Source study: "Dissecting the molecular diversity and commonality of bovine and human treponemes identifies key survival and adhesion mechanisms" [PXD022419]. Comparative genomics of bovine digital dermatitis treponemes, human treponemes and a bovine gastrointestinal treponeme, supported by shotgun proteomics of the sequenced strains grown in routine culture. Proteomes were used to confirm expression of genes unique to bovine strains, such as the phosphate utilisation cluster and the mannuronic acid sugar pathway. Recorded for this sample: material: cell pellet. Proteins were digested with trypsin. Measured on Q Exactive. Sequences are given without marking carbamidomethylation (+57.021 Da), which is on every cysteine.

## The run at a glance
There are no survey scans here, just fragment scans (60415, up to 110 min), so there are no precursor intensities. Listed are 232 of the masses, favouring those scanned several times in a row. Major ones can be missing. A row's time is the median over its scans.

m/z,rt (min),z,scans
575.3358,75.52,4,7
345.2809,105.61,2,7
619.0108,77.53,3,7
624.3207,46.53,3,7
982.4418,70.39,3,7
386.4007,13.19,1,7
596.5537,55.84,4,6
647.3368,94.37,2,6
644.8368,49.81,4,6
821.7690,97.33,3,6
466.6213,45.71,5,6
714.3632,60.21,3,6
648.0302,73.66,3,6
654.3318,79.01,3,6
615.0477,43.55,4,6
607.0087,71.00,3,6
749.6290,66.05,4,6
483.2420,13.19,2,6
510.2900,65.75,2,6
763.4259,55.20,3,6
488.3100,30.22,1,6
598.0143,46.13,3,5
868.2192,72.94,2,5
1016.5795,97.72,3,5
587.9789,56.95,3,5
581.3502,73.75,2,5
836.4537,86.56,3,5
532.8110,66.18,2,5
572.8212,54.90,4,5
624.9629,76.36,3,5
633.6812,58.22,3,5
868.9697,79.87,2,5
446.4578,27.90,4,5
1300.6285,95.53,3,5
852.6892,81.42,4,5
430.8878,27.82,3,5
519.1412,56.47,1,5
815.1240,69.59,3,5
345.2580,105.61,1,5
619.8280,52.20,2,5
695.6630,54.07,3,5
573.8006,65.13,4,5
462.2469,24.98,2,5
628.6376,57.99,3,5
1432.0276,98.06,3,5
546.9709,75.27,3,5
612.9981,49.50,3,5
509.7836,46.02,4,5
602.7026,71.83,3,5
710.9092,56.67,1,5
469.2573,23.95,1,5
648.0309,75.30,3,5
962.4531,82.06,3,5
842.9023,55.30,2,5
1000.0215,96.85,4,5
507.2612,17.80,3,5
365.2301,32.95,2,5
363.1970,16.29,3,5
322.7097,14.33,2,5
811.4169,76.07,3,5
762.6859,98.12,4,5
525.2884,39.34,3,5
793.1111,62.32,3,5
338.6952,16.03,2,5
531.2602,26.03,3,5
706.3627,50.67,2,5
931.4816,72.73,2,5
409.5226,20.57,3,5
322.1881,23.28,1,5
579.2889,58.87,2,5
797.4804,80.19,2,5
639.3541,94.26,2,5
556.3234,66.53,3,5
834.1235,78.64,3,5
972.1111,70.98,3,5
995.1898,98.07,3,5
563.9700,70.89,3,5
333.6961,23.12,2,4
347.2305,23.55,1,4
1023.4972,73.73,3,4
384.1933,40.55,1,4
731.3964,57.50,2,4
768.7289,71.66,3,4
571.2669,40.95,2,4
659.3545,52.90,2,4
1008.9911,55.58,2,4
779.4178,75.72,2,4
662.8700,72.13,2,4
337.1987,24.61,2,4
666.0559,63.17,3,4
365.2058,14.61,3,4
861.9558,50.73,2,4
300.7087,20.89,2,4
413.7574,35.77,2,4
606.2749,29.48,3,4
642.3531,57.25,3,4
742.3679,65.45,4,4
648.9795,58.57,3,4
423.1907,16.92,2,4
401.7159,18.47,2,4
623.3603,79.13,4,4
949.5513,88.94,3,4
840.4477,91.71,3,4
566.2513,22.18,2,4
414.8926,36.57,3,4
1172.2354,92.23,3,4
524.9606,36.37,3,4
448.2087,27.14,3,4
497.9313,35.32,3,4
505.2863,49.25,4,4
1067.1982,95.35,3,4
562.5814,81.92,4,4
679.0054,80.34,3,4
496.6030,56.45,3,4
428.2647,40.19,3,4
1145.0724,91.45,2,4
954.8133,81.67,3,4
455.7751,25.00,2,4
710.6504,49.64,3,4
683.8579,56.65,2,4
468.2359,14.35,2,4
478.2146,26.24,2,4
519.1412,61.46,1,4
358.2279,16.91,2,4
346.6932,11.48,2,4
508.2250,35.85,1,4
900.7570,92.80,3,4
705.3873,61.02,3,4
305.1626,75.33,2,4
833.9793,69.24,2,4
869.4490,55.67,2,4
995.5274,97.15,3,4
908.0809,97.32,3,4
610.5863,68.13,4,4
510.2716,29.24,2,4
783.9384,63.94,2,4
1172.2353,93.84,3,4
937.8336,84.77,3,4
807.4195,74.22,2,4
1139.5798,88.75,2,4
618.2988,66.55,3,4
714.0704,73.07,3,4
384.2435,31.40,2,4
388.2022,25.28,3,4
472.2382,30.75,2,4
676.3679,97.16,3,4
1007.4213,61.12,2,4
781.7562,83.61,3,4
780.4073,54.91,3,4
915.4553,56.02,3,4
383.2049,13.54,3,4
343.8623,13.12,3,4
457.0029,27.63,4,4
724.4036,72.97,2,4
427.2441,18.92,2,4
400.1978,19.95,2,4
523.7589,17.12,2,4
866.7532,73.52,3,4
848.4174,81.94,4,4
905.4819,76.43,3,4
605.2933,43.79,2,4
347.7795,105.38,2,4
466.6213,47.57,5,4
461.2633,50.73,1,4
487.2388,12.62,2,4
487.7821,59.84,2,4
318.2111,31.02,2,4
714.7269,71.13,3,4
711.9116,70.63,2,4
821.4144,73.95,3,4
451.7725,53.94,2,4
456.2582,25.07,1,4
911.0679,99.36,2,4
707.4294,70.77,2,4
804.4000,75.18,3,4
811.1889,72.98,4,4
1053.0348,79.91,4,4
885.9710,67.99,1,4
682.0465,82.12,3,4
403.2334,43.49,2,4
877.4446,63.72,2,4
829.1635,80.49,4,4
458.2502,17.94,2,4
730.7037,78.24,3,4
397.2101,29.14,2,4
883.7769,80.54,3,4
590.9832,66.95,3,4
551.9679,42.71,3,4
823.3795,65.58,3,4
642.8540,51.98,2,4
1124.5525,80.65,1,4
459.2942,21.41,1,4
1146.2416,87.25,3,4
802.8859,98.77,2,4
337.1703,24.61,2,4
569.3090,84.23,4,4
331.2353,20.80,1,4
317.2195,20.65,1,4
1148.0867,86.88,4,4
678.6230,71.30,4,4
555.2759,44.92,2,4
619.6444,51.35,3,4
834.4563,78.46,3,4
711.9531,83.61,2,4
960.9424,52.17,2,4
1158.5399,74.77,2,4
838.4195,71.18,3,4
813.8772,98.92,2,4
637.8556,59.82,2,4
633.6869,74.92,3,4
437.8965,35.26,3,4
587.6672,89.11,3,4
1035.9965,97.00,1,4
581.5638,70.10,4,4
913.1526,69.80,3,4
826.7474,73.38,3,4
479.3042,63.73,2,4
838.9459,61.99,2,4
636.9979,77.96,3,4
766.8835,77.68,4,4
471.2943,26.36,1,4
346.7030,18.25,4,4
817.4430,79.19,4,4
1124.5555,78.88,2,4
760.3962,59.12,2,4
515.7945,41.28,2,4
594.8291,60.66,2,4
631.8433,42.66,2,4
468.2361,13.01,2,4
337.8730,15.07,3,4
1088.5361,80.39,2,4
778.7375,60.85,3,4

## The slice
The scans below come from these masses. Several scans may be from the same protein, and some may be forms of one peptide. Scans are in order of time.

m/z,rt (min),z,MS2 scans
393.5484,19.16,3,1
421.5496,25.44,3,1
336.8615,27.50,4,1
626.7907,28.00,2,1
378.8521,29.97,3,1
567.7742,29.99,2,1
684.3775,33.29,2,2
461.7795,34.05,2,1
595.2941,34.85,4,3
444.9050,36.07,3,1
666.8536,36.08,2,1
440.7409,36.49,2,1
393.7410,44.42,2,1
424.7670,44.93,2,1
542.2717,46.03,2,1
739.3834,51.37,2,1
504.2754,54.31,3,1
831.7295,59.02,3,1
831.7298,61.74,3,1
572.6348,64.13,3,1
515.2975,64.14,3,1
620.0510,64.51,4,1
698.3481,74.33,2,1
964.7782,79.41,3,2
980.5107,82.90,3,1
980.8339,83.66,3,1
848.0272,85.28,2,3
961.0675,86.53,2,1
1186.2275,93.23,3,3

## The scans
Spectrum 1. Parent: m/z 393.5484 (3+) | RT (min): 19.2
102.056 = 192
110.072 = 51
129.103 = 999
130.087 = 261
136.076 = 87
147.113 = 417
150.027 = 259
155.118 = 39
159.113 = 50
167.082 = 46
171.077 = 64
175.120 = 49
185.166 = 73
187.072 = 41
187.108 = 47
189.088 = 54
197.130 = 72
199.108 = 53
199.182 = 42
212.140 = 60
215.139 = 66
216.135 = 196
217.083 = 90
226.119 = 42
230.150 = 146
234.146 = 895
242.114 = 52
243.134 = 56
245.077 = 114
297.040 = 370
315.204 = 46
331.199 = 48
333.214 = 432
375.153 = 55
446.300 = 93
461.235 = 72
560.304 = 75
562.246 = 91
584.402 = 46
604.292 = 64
Interpretation: TKTSADEIVSK
Estimated probability: 99%
Fragment matches:
  129.103 y1-H2O
  234.146 y2
  333.214 y3
  147.113 y1
  130.087 y1-NH3
  216.135 y2-H2O
  102.056 imm E
  230.150 b2
  245.077 int DE
  446.300 y4
  217.083 int DE-CO
  215.139 y4-NH3²⁺
  171.077 int TS-H2O
  604.292 b6
  212.140 b2-H2O
  243.134 int EI
  375.153 int TSAD
  189.088 int TS
  159.113 int VS-CO
  331.199 b3
  187.108 int VS
  315.204 y3-H2O
  187.072 int AD

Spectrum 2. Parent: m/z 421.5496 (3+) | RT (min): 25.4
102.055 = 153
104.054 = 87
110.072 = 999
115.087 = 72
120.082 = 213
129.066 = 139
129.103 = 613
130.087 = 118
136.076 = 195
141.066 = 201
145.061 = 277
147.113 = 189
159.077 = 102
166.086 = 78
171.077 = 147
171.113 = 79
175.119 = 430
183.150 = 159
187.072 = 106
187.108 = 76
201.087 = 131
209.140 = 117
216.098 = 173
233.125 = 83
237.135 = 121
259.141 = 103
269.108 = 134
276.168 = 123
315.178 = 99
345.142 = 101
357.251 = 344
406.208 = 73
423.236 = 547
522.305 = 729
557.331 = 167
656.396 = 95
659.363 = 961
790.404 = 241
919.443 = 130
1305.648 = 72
Interpretation: KSGAEMHVFTR
Estimated probability: 99%
Fragment matches:
  110.072 imm H
  659.363 y5
  522.305 y4
  423.236 y3
  175.119 y1
  145.061 int SG
  790.404 y6
  120.082 imm F
  216.098 int SGA
  102.055 imm E
  129.066 int GA
  269.108 int MH
  201.087 int AE
  919.443 y7
  276.168 y2
  237.135 int HV
  209.140 int HV-CO
  259.141 y2-NH3
  345.142 int SGAE
  104.054 imm M
  406.208 y3-NH3

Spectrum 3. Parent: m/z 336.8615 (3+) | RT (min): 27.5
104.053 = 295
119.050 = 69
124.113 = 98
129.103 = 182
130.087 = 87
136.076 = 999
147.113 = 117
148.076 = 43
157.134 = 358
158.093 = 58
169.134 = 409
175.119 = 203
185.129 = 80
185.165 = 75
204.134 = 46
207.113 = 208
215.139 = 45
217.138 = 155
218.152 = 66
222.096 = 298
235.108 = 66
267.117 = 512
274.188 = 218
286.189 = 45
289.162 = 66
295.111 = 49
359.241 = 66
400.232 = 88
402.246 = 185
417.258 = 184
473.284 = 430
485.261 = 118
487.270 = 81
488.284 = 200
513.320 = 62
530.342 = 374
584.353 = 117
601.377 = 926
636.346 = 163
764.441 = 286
Interpretation: IMYALNRK
Estimated probability: 99%
Fragment matches:
  136.076 imm Y
  601.377 y5
  267.117 int MY-CO
  530.342 y4
  157.134 int AL-CO
  104.053 imm M
  764.441 y6
  207.113 int YA-CO
  417.258 y3
  129.103 y1-H2O
  217.138 a2
  147.113 y1
  584.353 y5-NH3
  400.232 y3-NH3
  130.087 y1-NH3
  185.129 int AL
  235.108 int YA
  513.320 y4-NH3
  295.111 int MY
  286.189 y2-NH3

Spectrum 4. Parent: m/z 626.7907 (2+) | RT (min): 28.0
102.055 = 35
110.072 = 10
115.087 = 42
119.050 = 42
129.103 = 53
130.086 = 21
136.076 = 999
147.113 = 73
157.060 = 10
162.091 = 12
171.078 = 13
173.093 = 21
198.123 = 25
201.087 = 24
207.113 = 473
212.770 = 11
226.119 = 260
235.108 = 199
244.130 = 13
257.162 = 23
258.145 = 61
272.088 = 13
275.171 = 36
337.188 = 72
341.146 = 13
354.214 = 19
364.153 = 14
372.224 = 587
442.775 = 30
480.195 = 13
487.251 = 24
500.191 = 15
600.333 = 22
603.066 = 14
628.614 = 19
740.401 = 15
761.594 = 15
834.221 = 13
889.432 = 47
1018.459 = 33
Interpretation: YAESSDLDPQK
Estimated probability: 99%
Fragment matches:
  136.076 imm Y
  372.224 y3
  207.113 a2
  226.119 int PQ
  235.108 b2
  147.113 y1
  258.145 y2-NH3
  129.103 y1-H2O
  889.432 y8
  275.171 y2
  102.055 imm E
  198.123 int PQ-CO
  201.087 int AE
  487.251 y4
  257.162 y2-H2O
  600.333 y5
  130.086 y1-NH3
  173.093 int AE-CO
  354.214 y3-H2O
  364.153 b3
  341.146 int DPQ

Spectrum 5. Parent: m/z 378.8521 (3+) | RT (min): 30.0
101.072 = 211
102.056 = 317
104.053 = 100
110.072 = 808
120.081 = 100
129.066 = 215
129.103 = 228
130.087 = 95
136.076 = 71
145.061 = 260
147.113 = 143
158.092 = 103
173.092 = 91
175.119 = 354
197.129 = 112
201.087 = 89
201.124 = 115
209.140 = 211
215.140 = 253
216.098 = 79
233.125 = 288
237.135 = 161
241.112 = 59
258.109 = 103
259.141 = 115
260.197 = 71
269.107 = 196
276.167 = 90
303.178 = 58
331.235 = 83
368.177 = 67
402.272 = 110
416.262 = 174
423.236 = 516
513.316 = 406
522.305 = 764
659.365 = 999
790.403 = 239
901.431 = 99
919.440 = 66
Relative to scan 2, the neutral mass is about 128.09 Da lighter. Shared peaks include scan 2's y1, y2, y3, y4, y5, y6 and y7.
Interpretation: SGAEMHVFTR
Estimated probability: 99%
Fragment matches:
  659.365 y5
  110.072 imm H
  522.305 y4
  423.236 y3
  175.119 y1
  102.056 imm E
  145.061 b2
  790.403 y6
  129.066 int GA
  101.072 int GA-CO
  209.140 int HV-CO
  269.107 int MH
  237.135 int HV
  259.141 y2-NH3
  258.109 int GAE
  158.092 y1-NH3
  104.053 imm M
  120.081 imm F
  901.431 y7-H2O
  173.092 int AE-CO
  276.167 y2
  201.087 int AE
  216.098 b3
  368.177 int MHV
  919.440 y7
  241.112 int MH-CO

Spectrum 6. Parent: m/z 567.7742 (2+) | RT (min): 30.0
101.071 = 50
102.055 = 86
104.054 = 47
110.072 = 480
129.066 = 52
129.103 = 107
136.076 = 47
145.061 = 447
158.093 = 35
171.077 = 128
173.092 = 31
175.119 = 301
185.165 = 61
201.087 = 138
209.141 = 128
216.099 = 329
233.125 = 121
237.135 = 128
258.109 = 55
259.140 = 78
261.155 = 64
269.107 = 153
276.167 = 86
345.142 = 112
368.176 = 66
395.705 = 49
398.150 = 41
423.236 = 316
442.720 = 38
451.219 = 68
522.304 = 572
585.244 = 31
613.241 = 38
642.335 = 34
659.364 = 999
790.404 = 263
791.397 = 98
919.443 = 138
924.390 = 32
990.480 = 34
The same neutral mass as scan 5, at another charge and at about the same time. Recurring here: that scan's b3, y1, y2, y3, y4, y5, y6 and y7.
Interpretation: SGAEMHVFTR
Estimated probability: 99%
Fragment matches:
  659.364 y5
  522.304 y4
  110.072 imm H
  145.061 b2
  216.099 b3
  423.236 y3
  175.119 y1
  790.404 y6
  269.107 int MH
  201.087 int AE
  919.443 y7
  237.135 int HV
  209.141 int HV-CO
  345.142 b4
  102.055 imm E
  276.167 y2
  259.140 y2-NH3
  451.219 y7-H2O²⁺
  368.176 int MHV
  258.109 int GAE
  129.066 int GA
  101.071 int GA-CO
  395.705 y6²⁺
  104.054 imm M
  398.150 int EMH
  613.241 b6
  158.093 y1-NH3
  642.335 y5-NH3
  990.480 y8
  585.244 a6
  173.092 int AE-CO

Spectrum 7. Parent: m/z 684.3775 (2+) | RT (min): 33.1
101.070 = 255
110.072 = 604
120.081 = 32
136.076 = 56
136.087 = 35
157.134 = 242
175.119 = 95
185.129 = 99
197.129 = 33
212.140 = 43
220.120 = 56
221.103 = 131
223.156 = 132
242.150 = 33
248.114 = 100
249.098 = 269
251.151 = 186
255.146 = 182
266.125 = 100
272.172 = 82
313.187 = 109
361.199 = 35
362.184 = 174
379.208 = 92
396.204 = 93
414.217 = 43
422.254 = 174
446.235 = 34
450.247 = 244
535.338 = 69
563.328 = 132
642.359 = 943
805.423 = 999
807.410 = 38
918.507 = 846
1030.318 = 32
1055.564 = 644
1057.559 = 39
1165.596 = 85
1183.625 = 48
Interpretation: AIQHLYPVSSPR
Estimated probability: 99%
Fragment matches:
  805.423 y7
  642.359 y6
  918.507 y8
  1055.564 y9
  110.072 imm H
  450.247 b4
  157.134 a2
  251.151 int HL
  255.146 y2-NH3
  422.254 a4
  223.156 int HL-CO
  563.328 b5
  313.187 b3
  266.125 int QH
  185.129 b2
  175.119 y1
  379.208 int IQH
  272.172 y2
  535.338 a5
  136.076 imm Y
  1183.625 y10
  414.217 int HLY
  446.235 y4
  242.150 int IQ
  197.129 int PV

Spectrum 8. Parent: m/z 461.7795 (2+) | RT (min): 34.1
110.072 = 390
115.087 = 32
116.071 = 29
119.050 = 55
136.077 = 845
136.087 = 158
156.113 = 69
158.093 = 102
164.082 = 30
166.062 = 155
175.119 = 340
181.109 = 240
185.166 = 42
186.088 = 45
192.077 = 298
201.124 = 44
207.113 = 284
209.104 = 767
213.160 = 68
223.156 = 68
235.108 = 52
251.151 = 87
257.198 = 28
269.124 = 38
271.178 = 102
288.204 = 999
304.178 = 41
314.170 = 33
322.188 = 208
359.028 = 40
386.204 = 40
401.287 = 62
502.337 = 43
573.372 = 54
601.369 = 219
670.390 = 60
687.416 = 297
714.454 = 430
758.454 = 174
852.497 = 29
Interpretation: AHLVVDLR
Estimated probability: 98%
Fragment matches:
  288.204 y2
  209.104 b2
  714.454 y6
  110.072 imm H
  175.119 y1
  181.109 a2
  601.369 y5
  322.188 b3
  158.093 y1-NH3
  271.178 y2-NH3
  251.151 int HL
  223.156 int HL-CO
  213.160 int LV
  185.166 int LV-CO
  304.178 b3-H2O
  386.204 y3-NH3
  314.170 int VVD

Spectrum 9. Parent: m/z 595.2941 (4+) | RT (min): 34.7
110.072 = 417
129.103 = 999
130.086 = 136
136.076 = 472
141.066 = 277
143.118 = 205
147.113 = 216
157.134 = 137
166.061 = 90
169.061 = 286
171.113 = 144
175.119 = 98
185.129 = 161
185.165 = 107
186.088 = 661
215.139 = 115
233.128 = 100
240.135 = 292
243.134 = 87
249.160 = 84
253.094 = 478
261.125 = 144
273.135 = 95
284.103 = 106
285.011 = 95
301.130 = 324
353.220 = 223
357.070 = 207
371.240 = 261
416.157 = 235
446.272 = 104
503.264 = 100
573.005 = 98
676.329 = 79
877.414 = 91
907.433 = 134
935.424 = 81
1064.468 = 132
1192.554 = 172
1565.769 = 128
Interpretation: ANVIYHDPYIKECVDDNGKK
Estimated probability: 90%
Fragment matches:
  129.103 y1-H2O
  186.088 b2
  136.076 imm Y
  110.072 imm H
  169.061 b2-NH3
  416.157 int YHD
  147.113 y1
  1192.554 y10
  130.086 y1-NH3
  1064.468 y9
  1565.769 y13
  446.272 y4
  935.424 y8
  676.329 y6

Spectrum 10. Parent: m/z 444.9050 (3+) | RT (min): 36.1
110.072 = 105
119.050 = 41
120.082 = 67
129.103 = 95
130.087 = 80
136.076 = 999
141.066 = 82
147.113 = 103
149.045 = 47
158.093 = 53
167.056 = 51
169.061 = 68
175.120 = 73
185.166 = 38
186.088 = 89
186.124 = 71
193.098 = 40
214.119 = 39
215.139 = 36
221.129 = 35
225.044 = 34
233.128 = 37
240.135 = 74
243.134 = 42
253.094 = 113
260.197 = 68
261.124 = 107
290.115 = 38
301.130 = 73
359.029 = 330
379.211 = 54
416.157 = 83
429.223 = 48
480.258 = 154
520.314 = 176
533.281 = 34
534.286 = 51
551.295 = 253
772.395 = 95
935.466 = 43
Against scan 9, this peptide measures about 1045.45 Da lighter. The peaks in common include that scan's b2 and y1. Shifted by that mass: that scan's y13 to 520.314 (y4 here).
Interpretation: ANVIYHDPYIK
Estimated probability: 99%
Fragment matches:
  136.076 imm Y
  520.314 y4
  253.094 int HD
  261.124 int PY
  110.072 imm H
  147.113 y1
  772.395 y6
  129.103 y1-H2O
  186.088 b2
  416.157 int YHD
  130.087 y1-NH3
  301.130 int YH
  186.124 int NV-CO
  260.197 y2
  169.061 b2-NH3
  158.093 a2
  935.466 y7
  214.119 int NV
  233.128 int PY-CO

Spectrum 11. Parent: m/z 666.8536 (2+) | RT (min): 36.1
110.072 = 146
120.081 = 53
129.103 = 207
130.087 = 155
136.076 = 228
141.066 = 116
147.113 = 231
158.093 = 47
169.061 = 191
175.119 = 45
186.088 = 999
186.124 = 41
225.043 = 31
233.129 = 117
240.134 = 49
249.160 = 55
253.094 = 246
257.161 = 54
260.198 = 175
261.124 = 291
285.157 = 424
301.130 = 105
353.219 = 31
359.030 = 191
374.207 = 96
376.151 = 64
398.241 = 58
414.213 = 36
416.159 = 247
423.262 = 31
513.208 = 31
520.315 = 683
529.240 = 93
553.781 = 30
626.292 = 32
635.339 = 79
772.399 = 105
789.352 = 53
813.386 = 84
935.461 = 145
Same neutral mass as scan 10, at another charge and at about the same time. Recurring here: scan 10's b2, y1, y2, y4, y6 and y7.
Interpretation: ANVIYHDPYIK
Estimated probability: 99%
Fragment matches:
  186.088 b2
  520.315 y4
  285.157 b3
  261.124 int PY
  416.159 int YHD
  253.094 int HD
  147.113 y1
  136.076 imm Y
  129.103 y1-H2O
  169.061 b2-NH3
  260.198 y2
  130.087 y1-NH3
  110.072 imm H
  935.461 y7
  233.129 int PY-CO
  772.399 y6
  301.130 int YH
  374.207 int PYI
  529.240 int IYHD
  813.386 b7
  635.339 y5
  376.151 int DPY
  398.241 b4
  257.161 a3
  158.093 a2
  414.213 int IYH
  513.208 int YHDP
  423.262 y3

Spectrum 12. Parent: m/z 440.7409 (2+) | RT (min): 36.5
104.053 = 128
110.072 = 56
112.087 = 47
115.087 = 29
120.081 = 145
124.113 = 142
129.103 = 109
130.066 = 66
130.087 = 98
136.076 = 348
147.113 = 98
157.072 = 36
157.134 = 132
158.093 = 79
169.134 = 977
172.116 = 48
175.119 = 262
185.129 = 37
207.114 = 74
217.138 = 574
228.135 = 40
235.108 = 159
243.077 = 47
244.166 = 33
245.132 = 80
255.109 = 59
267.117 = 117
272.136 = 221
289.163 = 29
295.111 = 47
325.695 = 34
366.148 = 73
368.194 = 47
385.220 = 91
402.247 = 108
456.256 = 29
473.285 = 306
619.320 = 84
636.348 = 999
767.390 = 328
Against scan 3, the neutral mass is about 128.10 Da lighter. Shifted by that mass: scan 3's y3 to 289.163 (y2 here), y4 to 402.247 (y3 here), y5 to 473.285 (y4 here), y6 to 636.348 (y5 here).
Interpretation: IMYALNR
Estimated probability: 99%
Fragment matches:
  636.348 y5
  217.138 a2
  136.076 imm Y
  767.390 y6
  473.285 y4
  175.119 y1
  272.136 y2-NH3
  235.108 int YA
  157.134 int AL-CO
  104.053 imm M
  267.117 int MY-CO
  402.247 y3
  385.220 y3-NH3
  619.320 y5-NH3
  245.132 b2
  158.093 y1-NH3
  207.114 int YA-CO
  366.148 int MYA
  112.087 imm R-NH3
  295.111 int MY
  228.135 int LN
  185.129 int AL
  289.163 y2
  456.256 y4-NH3

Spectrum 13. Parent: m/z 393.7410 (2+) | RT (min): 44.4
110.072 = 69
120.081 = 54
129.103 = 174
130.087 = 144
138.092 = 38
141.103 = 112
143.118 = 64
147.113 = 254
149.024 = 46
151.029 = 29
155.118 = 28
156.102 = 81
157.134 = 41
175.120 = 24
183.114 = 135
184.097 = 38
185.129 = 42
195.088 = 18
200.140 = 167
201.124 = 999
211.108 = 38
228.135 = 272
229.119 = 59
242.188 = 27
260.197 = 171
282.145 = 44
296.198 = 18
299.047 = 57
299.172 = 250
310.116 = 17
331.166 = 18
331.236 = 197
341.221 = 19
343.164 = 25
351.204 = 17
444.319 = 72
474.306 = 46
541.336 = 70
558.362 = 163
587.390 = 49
Interpretation: DLNIALK
Estimated probability: 95%
Fragment matches:
  201.124 a2
  228.135 int LN
  147.113 y1
  299.172 int NIA
  331.236 y3
  129.103 y1-H2O
  260.197 y2
  200.140 int LN-CO
  558.362 y5
  130.087 y1-NH3
  444.319 y4
  541.336 y5-NH3
  229.119 b2
  185.129 int IA
  157.134 int IA-CO
  211.108 b2-H2O
  242.188 y2-H2O
  343.164 b3
  341.221 int LNI

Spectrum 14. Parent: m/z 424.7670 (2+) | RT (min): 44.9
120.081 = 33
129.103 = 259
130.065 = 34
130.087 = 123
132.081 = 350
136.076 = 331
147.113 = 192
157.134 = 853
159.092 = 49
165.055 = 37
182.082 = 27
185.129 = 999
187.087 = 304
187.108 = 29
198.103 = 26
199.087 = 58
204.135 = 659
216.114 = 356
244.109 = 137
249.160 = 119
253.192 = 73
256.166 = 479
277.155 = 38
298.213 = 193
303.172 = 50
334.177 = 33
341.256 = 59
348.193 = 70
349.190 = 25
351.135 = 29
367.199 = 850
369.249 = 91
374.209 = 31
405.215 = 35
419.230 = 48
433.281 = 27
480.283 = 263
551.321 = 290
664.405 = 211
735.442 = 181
Interpretation: IALALYGK
Estimated probability: 99%
Fragment matches:
  185.129 b2
  157.134 a2
  367.199 y3
  204.135 y2
  256.166 int ALA
  136.076 imm Y
  551.321 y5
  480.283 y4
  129.103 y1-H2O
  664.405 y6
  298.213 b3
  147.113 y1
  735.442 y7
  130.087 y1-NH3
  249.160 int LY-CO
  369.249 b4
  348.193 int ALY
  341.256 a4
  277.155 int LY
  405.215 int ALYG
  334.177 int LYG
  187.108 y2-NH3
  349.190 y3-H2O

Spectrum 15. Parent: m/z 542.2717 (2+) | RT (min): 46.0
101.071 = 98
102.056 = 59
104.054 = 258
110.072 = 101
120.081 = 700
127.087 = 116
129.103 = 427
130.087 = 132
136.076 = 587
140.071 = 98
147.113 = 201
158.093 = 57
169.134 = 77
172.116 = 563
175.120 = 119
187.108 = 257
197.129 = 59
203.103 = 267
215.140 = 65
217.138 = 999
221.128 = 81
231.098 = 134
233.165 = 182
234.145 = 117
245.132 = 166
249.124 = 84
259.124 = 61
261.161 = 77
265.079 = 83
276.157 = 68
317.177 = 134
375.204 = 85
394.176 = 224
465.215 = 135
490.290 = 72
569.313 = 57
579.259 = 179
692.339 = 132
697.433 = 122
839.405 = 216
Interpretation: MIFLNACSK
Estimated probability: 99%
Fragment matches:
  217.138 a2
  120.081 imm F
  129.103 y1-H2O
  104.054 imm M
  394.176 y3
  839.405 y7
  147.113 y1
  233.165 int IF-CO
  579.259 y5
  245.132 b2
  465.215 y4
  130.087 y1-NH3
  692.339 y6
  234.145 y2
  375.204 int FLN
  261.161 int IF

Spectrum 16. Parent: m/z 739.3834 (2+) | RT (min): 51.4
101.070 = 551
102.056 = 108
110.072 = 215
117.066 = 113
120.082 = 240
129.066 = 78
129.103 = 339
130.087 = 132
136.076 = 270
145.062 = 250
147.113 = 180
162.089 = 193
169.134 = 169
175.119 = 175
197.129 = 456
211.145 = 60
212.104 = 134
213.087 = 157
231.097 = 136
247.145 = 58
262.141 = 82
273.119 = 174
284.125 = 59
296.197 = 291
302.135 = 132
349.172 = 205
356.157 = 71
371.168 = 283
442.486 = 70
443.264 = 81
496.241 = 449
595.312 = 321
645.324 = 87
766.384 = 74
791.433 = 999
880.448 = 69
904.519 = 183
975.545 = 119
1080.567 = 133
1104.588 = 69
Interpretation: SGQTEALPVVFSDK
Estimated probability: 99%
Fragment matches:
  791.433 y7
  101.070 imm Q
  197.129 int PV
  496.241 y4
  129.103 y1-H2O
  595.312 y5
  296.197 int PVV
  145.062 b2
  120.082 imm F
  349.172 y3
  904.519 y8
  147.113 y1
  273.119 b3
  169.134 int PV-CO
  213.087 int TE-H2O
  231.097 int TE
  302.135 int TEA
  130.087 y1-NH3
  975.545 y9
  117.066 a2
  102.056 imm E
  645.324 int PVVFSD
  262.141 y2
  443.264 int PVVF
  766.384 b8-H2O
  356.157 b4-H2O
  1104.588 y10
  211.145 int LP
  284.125 int TEA-H2O
  247.145 int VF

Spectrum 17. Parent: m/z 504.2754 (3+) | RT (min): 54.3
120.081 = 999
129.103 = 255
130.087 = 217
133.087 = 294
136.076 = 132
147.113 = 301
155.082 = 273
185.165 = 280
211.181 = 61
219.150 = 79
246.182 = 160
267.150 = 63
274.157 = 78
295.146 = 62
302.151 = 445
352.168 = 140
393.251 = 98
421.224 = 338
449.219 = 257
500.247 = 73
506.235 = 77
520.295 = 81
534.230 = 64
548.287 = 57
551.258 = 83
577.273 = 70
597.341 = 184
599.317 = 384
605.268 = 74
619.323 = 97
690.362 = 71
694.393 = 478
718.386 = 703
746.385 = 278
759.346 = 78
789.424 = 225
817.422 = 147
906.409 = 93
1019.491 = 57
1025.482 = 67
Interpretation: VIDRDFAPGFFVK
Estimated probability: 99%
Fragment matches:
  120.081 imm F
  718.386 a6
  694.393 y6
  302.151 int PGF
  599.317 b5
  147.113 y1
  185.165 a2
  746.385 b6
  155.082 int PG
  449.219 int PGFF
  129.103 y1-H2O
  789.424 a7
  130.087 y1-NH3
  597.341 y5
  246.182 y2
  817.422 b7
  352.168 int GFF
  393.251 y3
  500.247 int IDRD
  534.230 int DRDF
  267.150 int FF-CO
  295.146 int FF
  548.287 int PGFFV

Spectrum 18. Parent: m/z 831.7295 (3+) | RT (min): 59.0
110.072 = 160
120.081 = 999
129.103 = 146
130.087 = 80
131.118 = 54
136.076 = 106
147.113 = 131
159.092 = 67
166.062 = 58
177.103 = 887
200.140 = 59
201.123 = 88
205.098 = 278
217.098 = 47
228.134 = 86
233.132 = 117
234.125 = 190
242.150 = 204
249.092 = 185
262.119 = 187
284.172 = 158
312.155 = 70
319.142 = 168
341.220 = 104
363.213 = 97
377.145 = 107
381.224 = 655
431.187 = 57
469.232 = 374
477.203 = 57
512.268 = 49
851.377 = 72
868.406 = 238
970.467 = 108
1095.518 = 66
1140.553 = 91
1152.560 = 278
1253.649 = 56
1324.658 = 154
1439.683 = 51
Interpretation: GFNFDLTM(ox)INTAGNINNQMPHK
Estimated probability: 90%
Fragment matches:
  120.081 imm F
  177.103 a2
  381.224 y3
  205.098 b2
  1152.560 y10
  868.406 y7
  234.125 int FN-CO
  262.119 int FN
  249.092 int TM(ox)
  319.142 b3
  110.072 imm H
  284.172 y2
  1324.658 y12
  129.103 y1-H2O
  147.113 y1
  377.145 int NFD
  363.213 y3-H2O
  228.134 int IN
  130.087 y1-NH3
  851.377 y7-NH3
  312.155 y5-NH3²⁺
  1095.518 y9
  200.140 int IN-CO
  477.203 int DLTM(ox)
  512.268 y4

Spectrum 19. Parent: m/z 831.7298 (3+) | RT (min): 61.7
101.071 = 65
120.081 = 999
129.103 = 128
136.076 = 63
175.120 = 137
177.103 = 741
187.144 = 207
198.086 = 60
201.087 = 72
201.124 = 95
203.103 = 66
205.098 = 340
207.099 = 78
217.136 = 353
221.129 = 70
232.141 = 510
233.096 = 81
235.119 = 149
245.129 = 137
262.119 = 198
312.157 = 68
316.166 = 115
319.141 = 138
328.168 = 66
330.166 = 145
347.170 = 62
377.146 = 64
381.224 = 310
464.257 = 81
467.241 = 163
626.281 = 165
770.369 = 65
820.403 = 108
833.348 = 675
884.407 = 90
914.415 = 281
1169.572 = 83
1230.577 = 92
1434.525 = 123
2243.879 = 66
Same precursor as scan 18, but 3 min later. A modification may sit on another residue here, which would move the fragments between the two sites. Recurring here: that scan's b2, b3 and y3.
Interpretation: GFNFDLTMINTAGNINNQM(ox)PHK
Estimated probability: 60%
Fragment matches:
  120.081 imm F
  177.103 a2
  205.098 b2
  381.224 y3
  330.166 int DLT
  319.141 b3
  129.103 y1-H2O
  820.403 y7-CH4SO
  884.407 y7
  312.157 int DLT-H2O
  101.071 imm Q
  770.369 y6
  377.146 int NFD

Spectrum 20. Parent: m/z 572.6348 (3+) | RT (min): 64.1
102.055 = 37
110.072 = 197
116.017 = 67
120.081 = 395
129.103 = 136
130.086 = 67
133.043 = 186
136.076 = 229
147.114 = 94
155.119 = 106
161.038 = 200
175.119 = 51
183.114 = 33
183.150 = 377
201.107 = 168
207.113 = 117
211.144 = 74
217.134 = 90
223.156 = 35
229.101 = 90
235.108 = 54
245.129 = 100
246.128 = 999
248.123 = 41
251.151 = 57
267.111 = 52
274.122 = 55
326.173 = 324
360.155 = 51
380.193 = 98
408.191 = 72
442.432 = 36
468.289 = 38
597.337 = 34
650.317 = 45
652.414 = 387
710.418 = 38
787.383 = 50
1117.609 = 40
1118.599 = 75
Interpretation: CIPLDPFYLEHIAK
Estimated probability: 90%
Fragment matches:
  246.128 a2
  120.081 imm F
  183.150 int IP-CO
  326.173 int PLD
  136.076 imm Y
  110.072 imm H
  133.043 a1
  129.103 y1-H2O
  245.129 int PF
  380.193 int LEH
  147.114 y1
  217.134 int PF-CO
  211.144 int IP
  408.191 int PFY
  130.086 y1-NH3
  251.151 int HI
  274.122 b2
  267.111 int EH
  360.155 int DPF
  787.383 int PFYLEH
  650.317 int PFYLE
  1117.609 y9
  710.418 y6
  468.289 y4
  102.055 imm E
  223.156 int HI-CO
  597.337 y5

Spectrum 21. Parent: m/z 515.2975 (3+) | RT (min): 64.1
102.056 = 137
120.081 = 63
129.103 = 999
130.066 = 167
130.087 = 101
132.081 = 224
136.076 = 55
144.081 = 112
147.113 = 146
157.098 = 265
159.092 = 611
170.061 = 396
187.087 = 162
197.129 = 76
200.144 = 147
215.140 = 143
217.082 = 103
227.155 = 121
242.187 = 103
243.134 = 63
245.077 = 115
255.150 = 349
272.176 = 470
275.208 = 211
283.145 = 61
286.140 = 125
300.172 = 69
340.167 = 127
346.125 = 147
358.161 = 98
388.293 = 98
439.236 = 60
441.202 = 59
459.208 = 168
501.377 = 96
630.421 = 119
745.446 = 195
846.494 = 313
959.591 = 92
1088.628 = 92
Interpretation: WIGVELTDELLKK
Estimated probability: 99%
Fragment matches:
  129.103 y1-H2O
  159.092 imm W
  272.176 a2
  846.494 y7
  275.208 y2
  745.446 y6
  459.208 int ELTD
  346.125 int TDE
  147.113 y1
  102.056 imm E
  286.140 int GVE
  630.421 y5
  130.087 y1-NH3
  358.161 int DEL
  388.293 y3
  501.377 y4
  1088.628 y9
  300.172 b2

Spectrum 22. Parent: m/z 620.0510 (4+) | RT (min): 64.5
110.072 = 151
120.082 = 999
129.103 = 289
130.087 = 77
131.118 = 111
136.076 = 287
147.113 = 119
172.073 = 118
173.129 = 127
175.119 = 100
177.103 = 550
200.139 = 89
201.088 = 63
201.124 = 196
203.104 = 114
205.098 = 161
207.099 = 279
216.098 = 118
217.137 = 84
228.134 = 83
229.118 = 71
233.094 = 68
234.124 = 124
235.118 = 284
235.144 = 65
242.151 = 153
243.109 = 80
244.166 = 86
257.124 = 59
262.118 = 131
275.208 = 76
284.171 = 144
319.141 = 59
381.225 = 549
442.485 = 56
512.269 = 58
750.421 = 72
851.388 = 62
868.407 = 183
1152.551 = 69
Compared with scan 18, this peptide measures about 15.99 Da lighter. The peaks in common include scan 18's b2, b3, y1, y2, y3, y4, y7 and y10.
Interpretation: GFNFDLTMINTAGNINNQMPHK
Estimated probability: 90%
Fragment matches:
  120.082 imm F
  177.103 a2
  381.225 y3
  129.103 y1-H2O
  235.118 int PH
  201.124 int DL-CO
  868.407 y7
  205.098 b2
  110.072 imm H
  284.171 y2
  262.118 int FN
  234.124 int FN-CO
  147.113 y1
  172.073 int GN
  216.098 int NT
  200.139 int IN-CO
  228.134 int IN
  243.109 int NQ
  130.087 y1-NH3
  229.118 int DL
  1152.551 y10
  233.094 int TM
  851.388 y7-NH3
  319.141 b3
  512.269 y4

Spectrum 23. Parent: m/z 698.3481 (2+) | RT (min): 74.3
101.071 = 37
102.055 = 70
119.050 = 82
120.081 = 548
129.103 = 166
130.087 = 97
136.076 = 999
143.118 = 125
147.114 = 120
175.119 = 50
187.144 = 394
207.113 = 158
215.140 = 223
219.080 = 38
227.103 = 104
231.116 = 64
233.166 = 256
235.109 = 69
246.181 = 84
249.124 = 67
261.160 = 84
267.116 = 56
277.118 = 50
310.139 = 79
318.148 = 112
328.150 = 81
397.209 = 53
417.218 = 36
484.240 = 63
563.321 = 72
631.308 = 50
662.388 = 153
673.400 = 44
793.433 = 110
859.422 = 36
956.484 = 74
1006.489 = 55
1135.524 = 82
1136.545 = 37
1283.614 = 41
Interpretation: IFEFDLFSSYK
Estimated probability: 99%
Fragment matches:
  136.076 imm Y
  120.081 imm F
  233.166 a2
  129.103 y1-H2O
  207.113 int FS-CO
  147.114 y1
  130.087 y1-NH3
  261.160 b2
  1135.524 y9
  102.055 imm E
  235.109 int FS
  249.124 int FE-CO
  484.240 y4
  1006.489 y8
  397.209 y3
  277.118 int FE
  631.308 y5
  859.422 y7

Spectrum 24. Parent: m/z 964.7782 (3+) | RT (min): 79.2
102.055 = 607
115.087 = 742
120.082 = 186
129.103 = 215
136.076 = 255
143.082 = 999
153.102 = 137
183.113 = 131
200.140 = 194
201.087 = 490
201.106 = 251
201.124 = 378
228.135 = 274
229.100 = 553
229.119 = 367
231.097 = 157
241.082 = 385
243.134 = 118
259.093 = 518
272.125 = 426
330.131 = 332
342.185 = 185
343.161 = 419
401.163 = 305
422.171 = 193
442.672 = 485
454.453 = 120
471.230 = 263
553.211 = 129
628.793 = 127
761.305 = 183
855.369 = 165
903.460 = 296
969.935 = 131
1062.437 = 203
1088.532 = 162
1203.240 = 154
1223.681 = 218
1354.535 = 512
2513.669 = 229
Interpretation: AAEEVDLNLPMLELAQSCFHAMCDK
Estimated probability: 90%
Fragment matches:
  143.082 b2
  115.087 a2
  102.055 imm E
  1354.535 y11
  272.125 b3
  343.161 int DLN
  330.131 int AEE
  401.163 b4
  471.230 int PMLE
  129.103 y1-H2O
  422.171 y3
  120.082 imm F
  342.185 int LPM
  761.305 y6
  855.369 y14²⁺
  553.211 y4

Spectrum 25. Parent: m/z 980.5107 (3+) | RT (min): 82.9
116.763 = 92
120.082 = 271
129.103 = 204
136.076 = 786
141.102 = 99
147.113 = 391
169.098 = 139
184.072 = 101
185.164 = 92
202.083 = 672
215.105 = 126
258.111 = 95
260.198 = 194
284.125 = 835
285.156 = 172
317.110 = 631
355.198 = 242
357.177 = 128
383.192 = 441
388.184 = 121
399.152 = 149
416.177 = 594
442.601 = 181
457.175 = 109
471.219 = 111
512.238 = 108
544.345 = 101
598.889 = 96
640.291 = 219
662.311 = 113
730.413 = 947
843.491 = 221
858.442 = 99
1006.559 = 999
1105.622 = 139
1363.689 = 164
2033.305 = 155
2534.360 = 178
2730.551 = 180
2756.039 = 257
Interpretation: NSDVVFTIVGYPADVEQVYLGENGLIK
Estimated probability: 90%
Fragment matches:
  1006.559 y9
  730.413 y7
  284.125 int PAD
  136.076 imm Y
  202.083 b2
  317.110 b3
  416.177 b4
  383.192 int PADV
  147.113 y1
  120.082 imm F
  843.491 y8
  640.291 int PADVEQ
  129.103 y1-H2O
  260.198 y2
  285.156 int NGL
  1363.689 b13
  399.152 b4-NH3
  1105.622 y10
  169.098 int PA
  357.177 int VEQ
  215.105 int DV
  388.184 a4
  662.311 b6
  512.238 int PADVE
  184.072 b2-H2O
  544.345 y5
  141.102 int PA-CO
  858.442 b8-H2O
  258.111 int EQ

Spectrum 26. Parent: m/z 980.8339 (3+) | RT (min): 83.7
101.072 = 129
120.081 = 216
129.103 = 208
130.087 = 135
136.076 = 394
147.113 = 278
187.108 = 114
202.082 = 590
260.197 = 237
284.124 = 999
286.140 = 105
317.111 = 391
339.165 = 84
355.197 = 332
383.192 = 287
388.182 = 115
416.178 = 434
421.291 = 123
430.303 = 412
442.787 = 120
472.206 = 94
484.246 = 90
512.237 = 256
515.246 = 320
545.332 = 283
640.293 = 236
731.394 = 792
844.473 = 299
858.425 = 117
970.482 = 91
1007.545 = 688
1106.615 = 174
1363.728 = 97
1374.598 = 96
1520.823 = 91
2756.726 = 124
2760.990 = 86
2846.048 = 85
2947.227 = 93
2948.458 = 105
Compared with scan 25, the neutral mass is about 0.97 Da heavier. Recurring here: scan 25's b2, b3, b4, y1 and y2. Shifted by that mass: scan 25's y7 to 731.394, y8 to 844.473, y9 to 1007.545, y10 to 1106.615.
Interpretation: NSDVVFTIVGYPADVEQVYLGEN(deam)GLIK
Estimated probability: 99%
Fragment matches:
  284.124 int PAD
  731.394 y7
  1007.545 y9
  202.082 b2
  416.178 b4
  430.303 y4
  136.076 imm Y
  317.111 b3
  515.246 b5
  844.473 y8
  383.192 int PADV
  545.332 y5
  147.113 y1
  512.237 int PADVE
  260.197 y2
  640.293 int PADVEQ
  120.081 imm F
  129.103 y1-H2O
  1106.615 y10
  130.087 y1-NH3
  101.072 imm Q
  388.182 a4
  286.140 int ADV
  472.206 int DVEQ

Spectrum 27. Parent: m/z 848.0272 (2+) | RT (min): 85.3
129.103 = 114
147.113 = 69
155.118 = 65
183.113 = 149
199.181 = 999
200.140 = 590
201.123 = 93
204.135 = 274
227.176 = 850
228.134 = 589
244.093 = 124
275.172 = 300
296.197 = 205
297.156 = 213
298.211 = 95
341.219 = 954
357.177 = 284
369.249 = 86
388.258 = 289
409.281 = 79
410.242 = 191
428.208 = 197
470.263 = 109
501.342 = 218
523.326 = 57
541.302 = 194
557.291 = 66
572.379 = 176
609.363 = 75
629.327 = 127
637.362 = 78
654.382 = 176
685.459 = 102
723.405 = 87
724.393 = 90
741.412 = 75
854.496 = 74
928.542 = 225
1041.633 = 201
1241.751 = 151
Interpretation: LINISLINELALLAGK
Estimated probability: 99%
Fragment matches:
  199.181 a2
  341.219 b3
  227.176 b2
  200.140 int IN-CO
  228.134 int IN
  275.172 y3
  388.258 y4
  357.177 int INE
  204.135 y2
  928.542 y9
  501.342 y5
  1041.633 y10
  572.379 y6
  1241.751 y12
  183.113 int IS-H2O
  244.093 int NE
  129.103 y1-H2O
  470.263 int LINE
  685.459 y7
  298.211 int LAL
  201.123 int IS
  369.249 int ALLA
  147.113 y1
  523.326 b5-H2O

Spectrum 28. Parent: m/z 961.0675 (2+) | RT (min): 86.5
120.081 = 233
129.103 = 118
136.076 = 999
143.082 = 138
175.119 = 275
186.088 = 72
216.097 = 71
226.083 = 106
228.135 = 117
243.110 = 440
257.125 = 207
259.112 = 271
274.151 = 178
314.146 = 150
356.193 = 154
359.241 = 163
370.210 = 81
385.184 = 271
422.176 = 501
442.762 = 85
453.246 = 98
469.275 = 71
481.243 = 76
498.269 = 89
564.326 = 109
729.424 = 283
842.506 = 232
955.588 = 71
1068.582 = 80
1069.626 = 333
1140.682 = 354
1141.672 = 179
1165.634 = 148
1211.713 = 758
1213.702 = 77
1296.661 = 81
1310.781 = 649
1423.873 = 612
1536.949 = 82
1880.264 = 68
Interpretation: AANQILVAANLIGAIEAIR
Estimated probability: 99%
Fragment matches:
  1211.713 y12
  1310.781 y13
  1423.873 y14
  243.110 int NQ
  1140.682 y11
  729.424 y7
  175.119 y1
  385.184 b4
  842.506 y8
  257.125 b3
  359.241 y3
  356.193 int NQI
  314.146 int ANQ
  143.082 b2
  228.135 int NL
  498.269 b5
  1536.949 y15
  370.210 int AANL
  481.243 b5-NH3
  186.088 int AN
  469.275 int NQIL
  955.588 y9

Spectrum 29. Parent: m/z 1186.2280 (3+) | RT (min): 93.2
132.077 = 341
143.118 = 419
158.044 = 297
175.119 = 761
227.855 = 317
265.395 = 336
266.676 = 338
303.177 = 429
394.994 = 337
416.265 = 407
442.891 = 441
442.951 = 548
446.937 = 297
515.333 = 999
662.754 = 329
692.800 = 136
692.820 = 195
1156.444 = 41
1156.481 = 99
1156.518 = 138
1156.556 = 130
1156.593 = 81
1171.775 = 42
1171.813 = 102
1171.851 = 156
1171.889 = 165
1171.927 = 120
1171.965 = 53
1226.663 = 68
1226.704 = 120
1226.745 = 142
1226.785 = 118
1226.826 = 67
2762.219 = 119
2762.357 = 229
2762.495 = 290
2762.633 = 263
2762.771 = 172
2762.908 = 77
Interpretation: no confident match

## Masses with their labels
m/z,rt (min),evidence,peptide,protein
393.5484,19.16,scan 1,TKTSADEIVSK,ykwC
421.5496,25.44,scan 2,KSGAEMHVFTR,ykwC
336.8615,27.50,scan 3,IMYALNRK,wbpA
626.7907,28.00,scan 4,YAESSDLDPQK,ykwC
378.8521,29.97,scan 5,SGAEMHVFTR,ykwC
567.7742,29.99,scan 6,SGAEMHVFTR,ykwC
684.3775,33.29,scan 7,AIQHLYPVSSPR,wbpA
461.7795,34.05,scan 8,AHLVVDLR,wbpA
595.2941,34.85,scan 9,ANVIYHDPYIKECVDDNGKK,wbpA
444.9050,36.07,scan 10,ANVIYHDPYIK,wbpA
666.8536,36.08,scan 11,ANVIYHDPYIK,wbpA
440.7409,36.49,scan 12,IMYALNR,wbpA
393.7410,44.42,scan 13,DLNIALK,ykwC
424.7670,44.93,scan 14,IALALYGK,wbpA
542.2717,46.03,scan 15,MIFLNACSK,DUF1926 domain-containing protein (A0A0B7GZ55)
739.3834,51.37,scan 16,SGQTEALPVVFSDK,DUF1926 domain-containing protein (A0A0B7GZ55)
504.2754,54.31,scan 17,VIDRDFAPGFFVK,ykwC
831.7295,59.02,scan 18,GFNFDLTM(ox)INTAGNINNQMPHK,wbpA
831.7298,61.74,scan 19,GFNFDLTMINTAGNINNQM(ox)PHK (uncertain),"wbpA, if the peptide is right"
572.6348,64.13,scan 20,CIPLDPFYLEHIAK,wbpA
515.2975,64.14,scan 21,WIGVELTDELLKK,wbpA
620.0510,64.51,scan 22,GFNFDLTMINTAGNINNQMPHK,wbpA
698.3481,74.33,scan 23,IFEFDLFSSYK,DUF1926 domain-containing protein (A0A0B7GZ55)
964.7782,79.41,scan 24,AAEEVDLNLPMLELAQSCFHAMCDK,ykwC
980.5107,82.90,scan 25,NSDVVFTIVGYPADVEQVYLGENGLIK,ykwC
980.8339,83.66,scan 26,NSDVVFTIVGYPADVEQVYLGEN(deam)GLIK,ykwC
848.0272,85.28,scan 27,LINISLINELALLAGK,wbpA
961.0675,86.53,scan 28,AANQILVAANLIGAIEAIR,ykwC
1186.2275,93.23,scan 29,unknown,-

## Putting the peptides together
- Scans 1, 2, 4, 5, 6, 13, 17, 24, 25, 26 and 28: 9 peptides of NAD(P)-dependent oxidoreductase (ykwC, A0A0B7GUF0, Treponema phagedenis). These scans cover residues 26-47, 61-87, 176-205, 227-239 and 244-275 of its 293 residues.
- Scans 3, 7, 8, 9, 10, 11, 12, 14, 18, 20, 21, 22 and 27: 11 peptides of Nucleotide sugar dehydrogenase (wbpA, A0A0B7GPC0, Treponema phagedenis). These scans cover residues 196-215, 229-244, 276-311, 316-323, 363-395 and 417-424 of its 440 residues. Scan 19 may belong here too.
- Scans 15, 16 and 23: 3 peptides of DUF1926 domain-containing protein (FUT82_15495, A0A0B7GZ55, Treponema phagedenis). These scans cover residues 409-419, 447-460 and 624-632 of its 637 residues.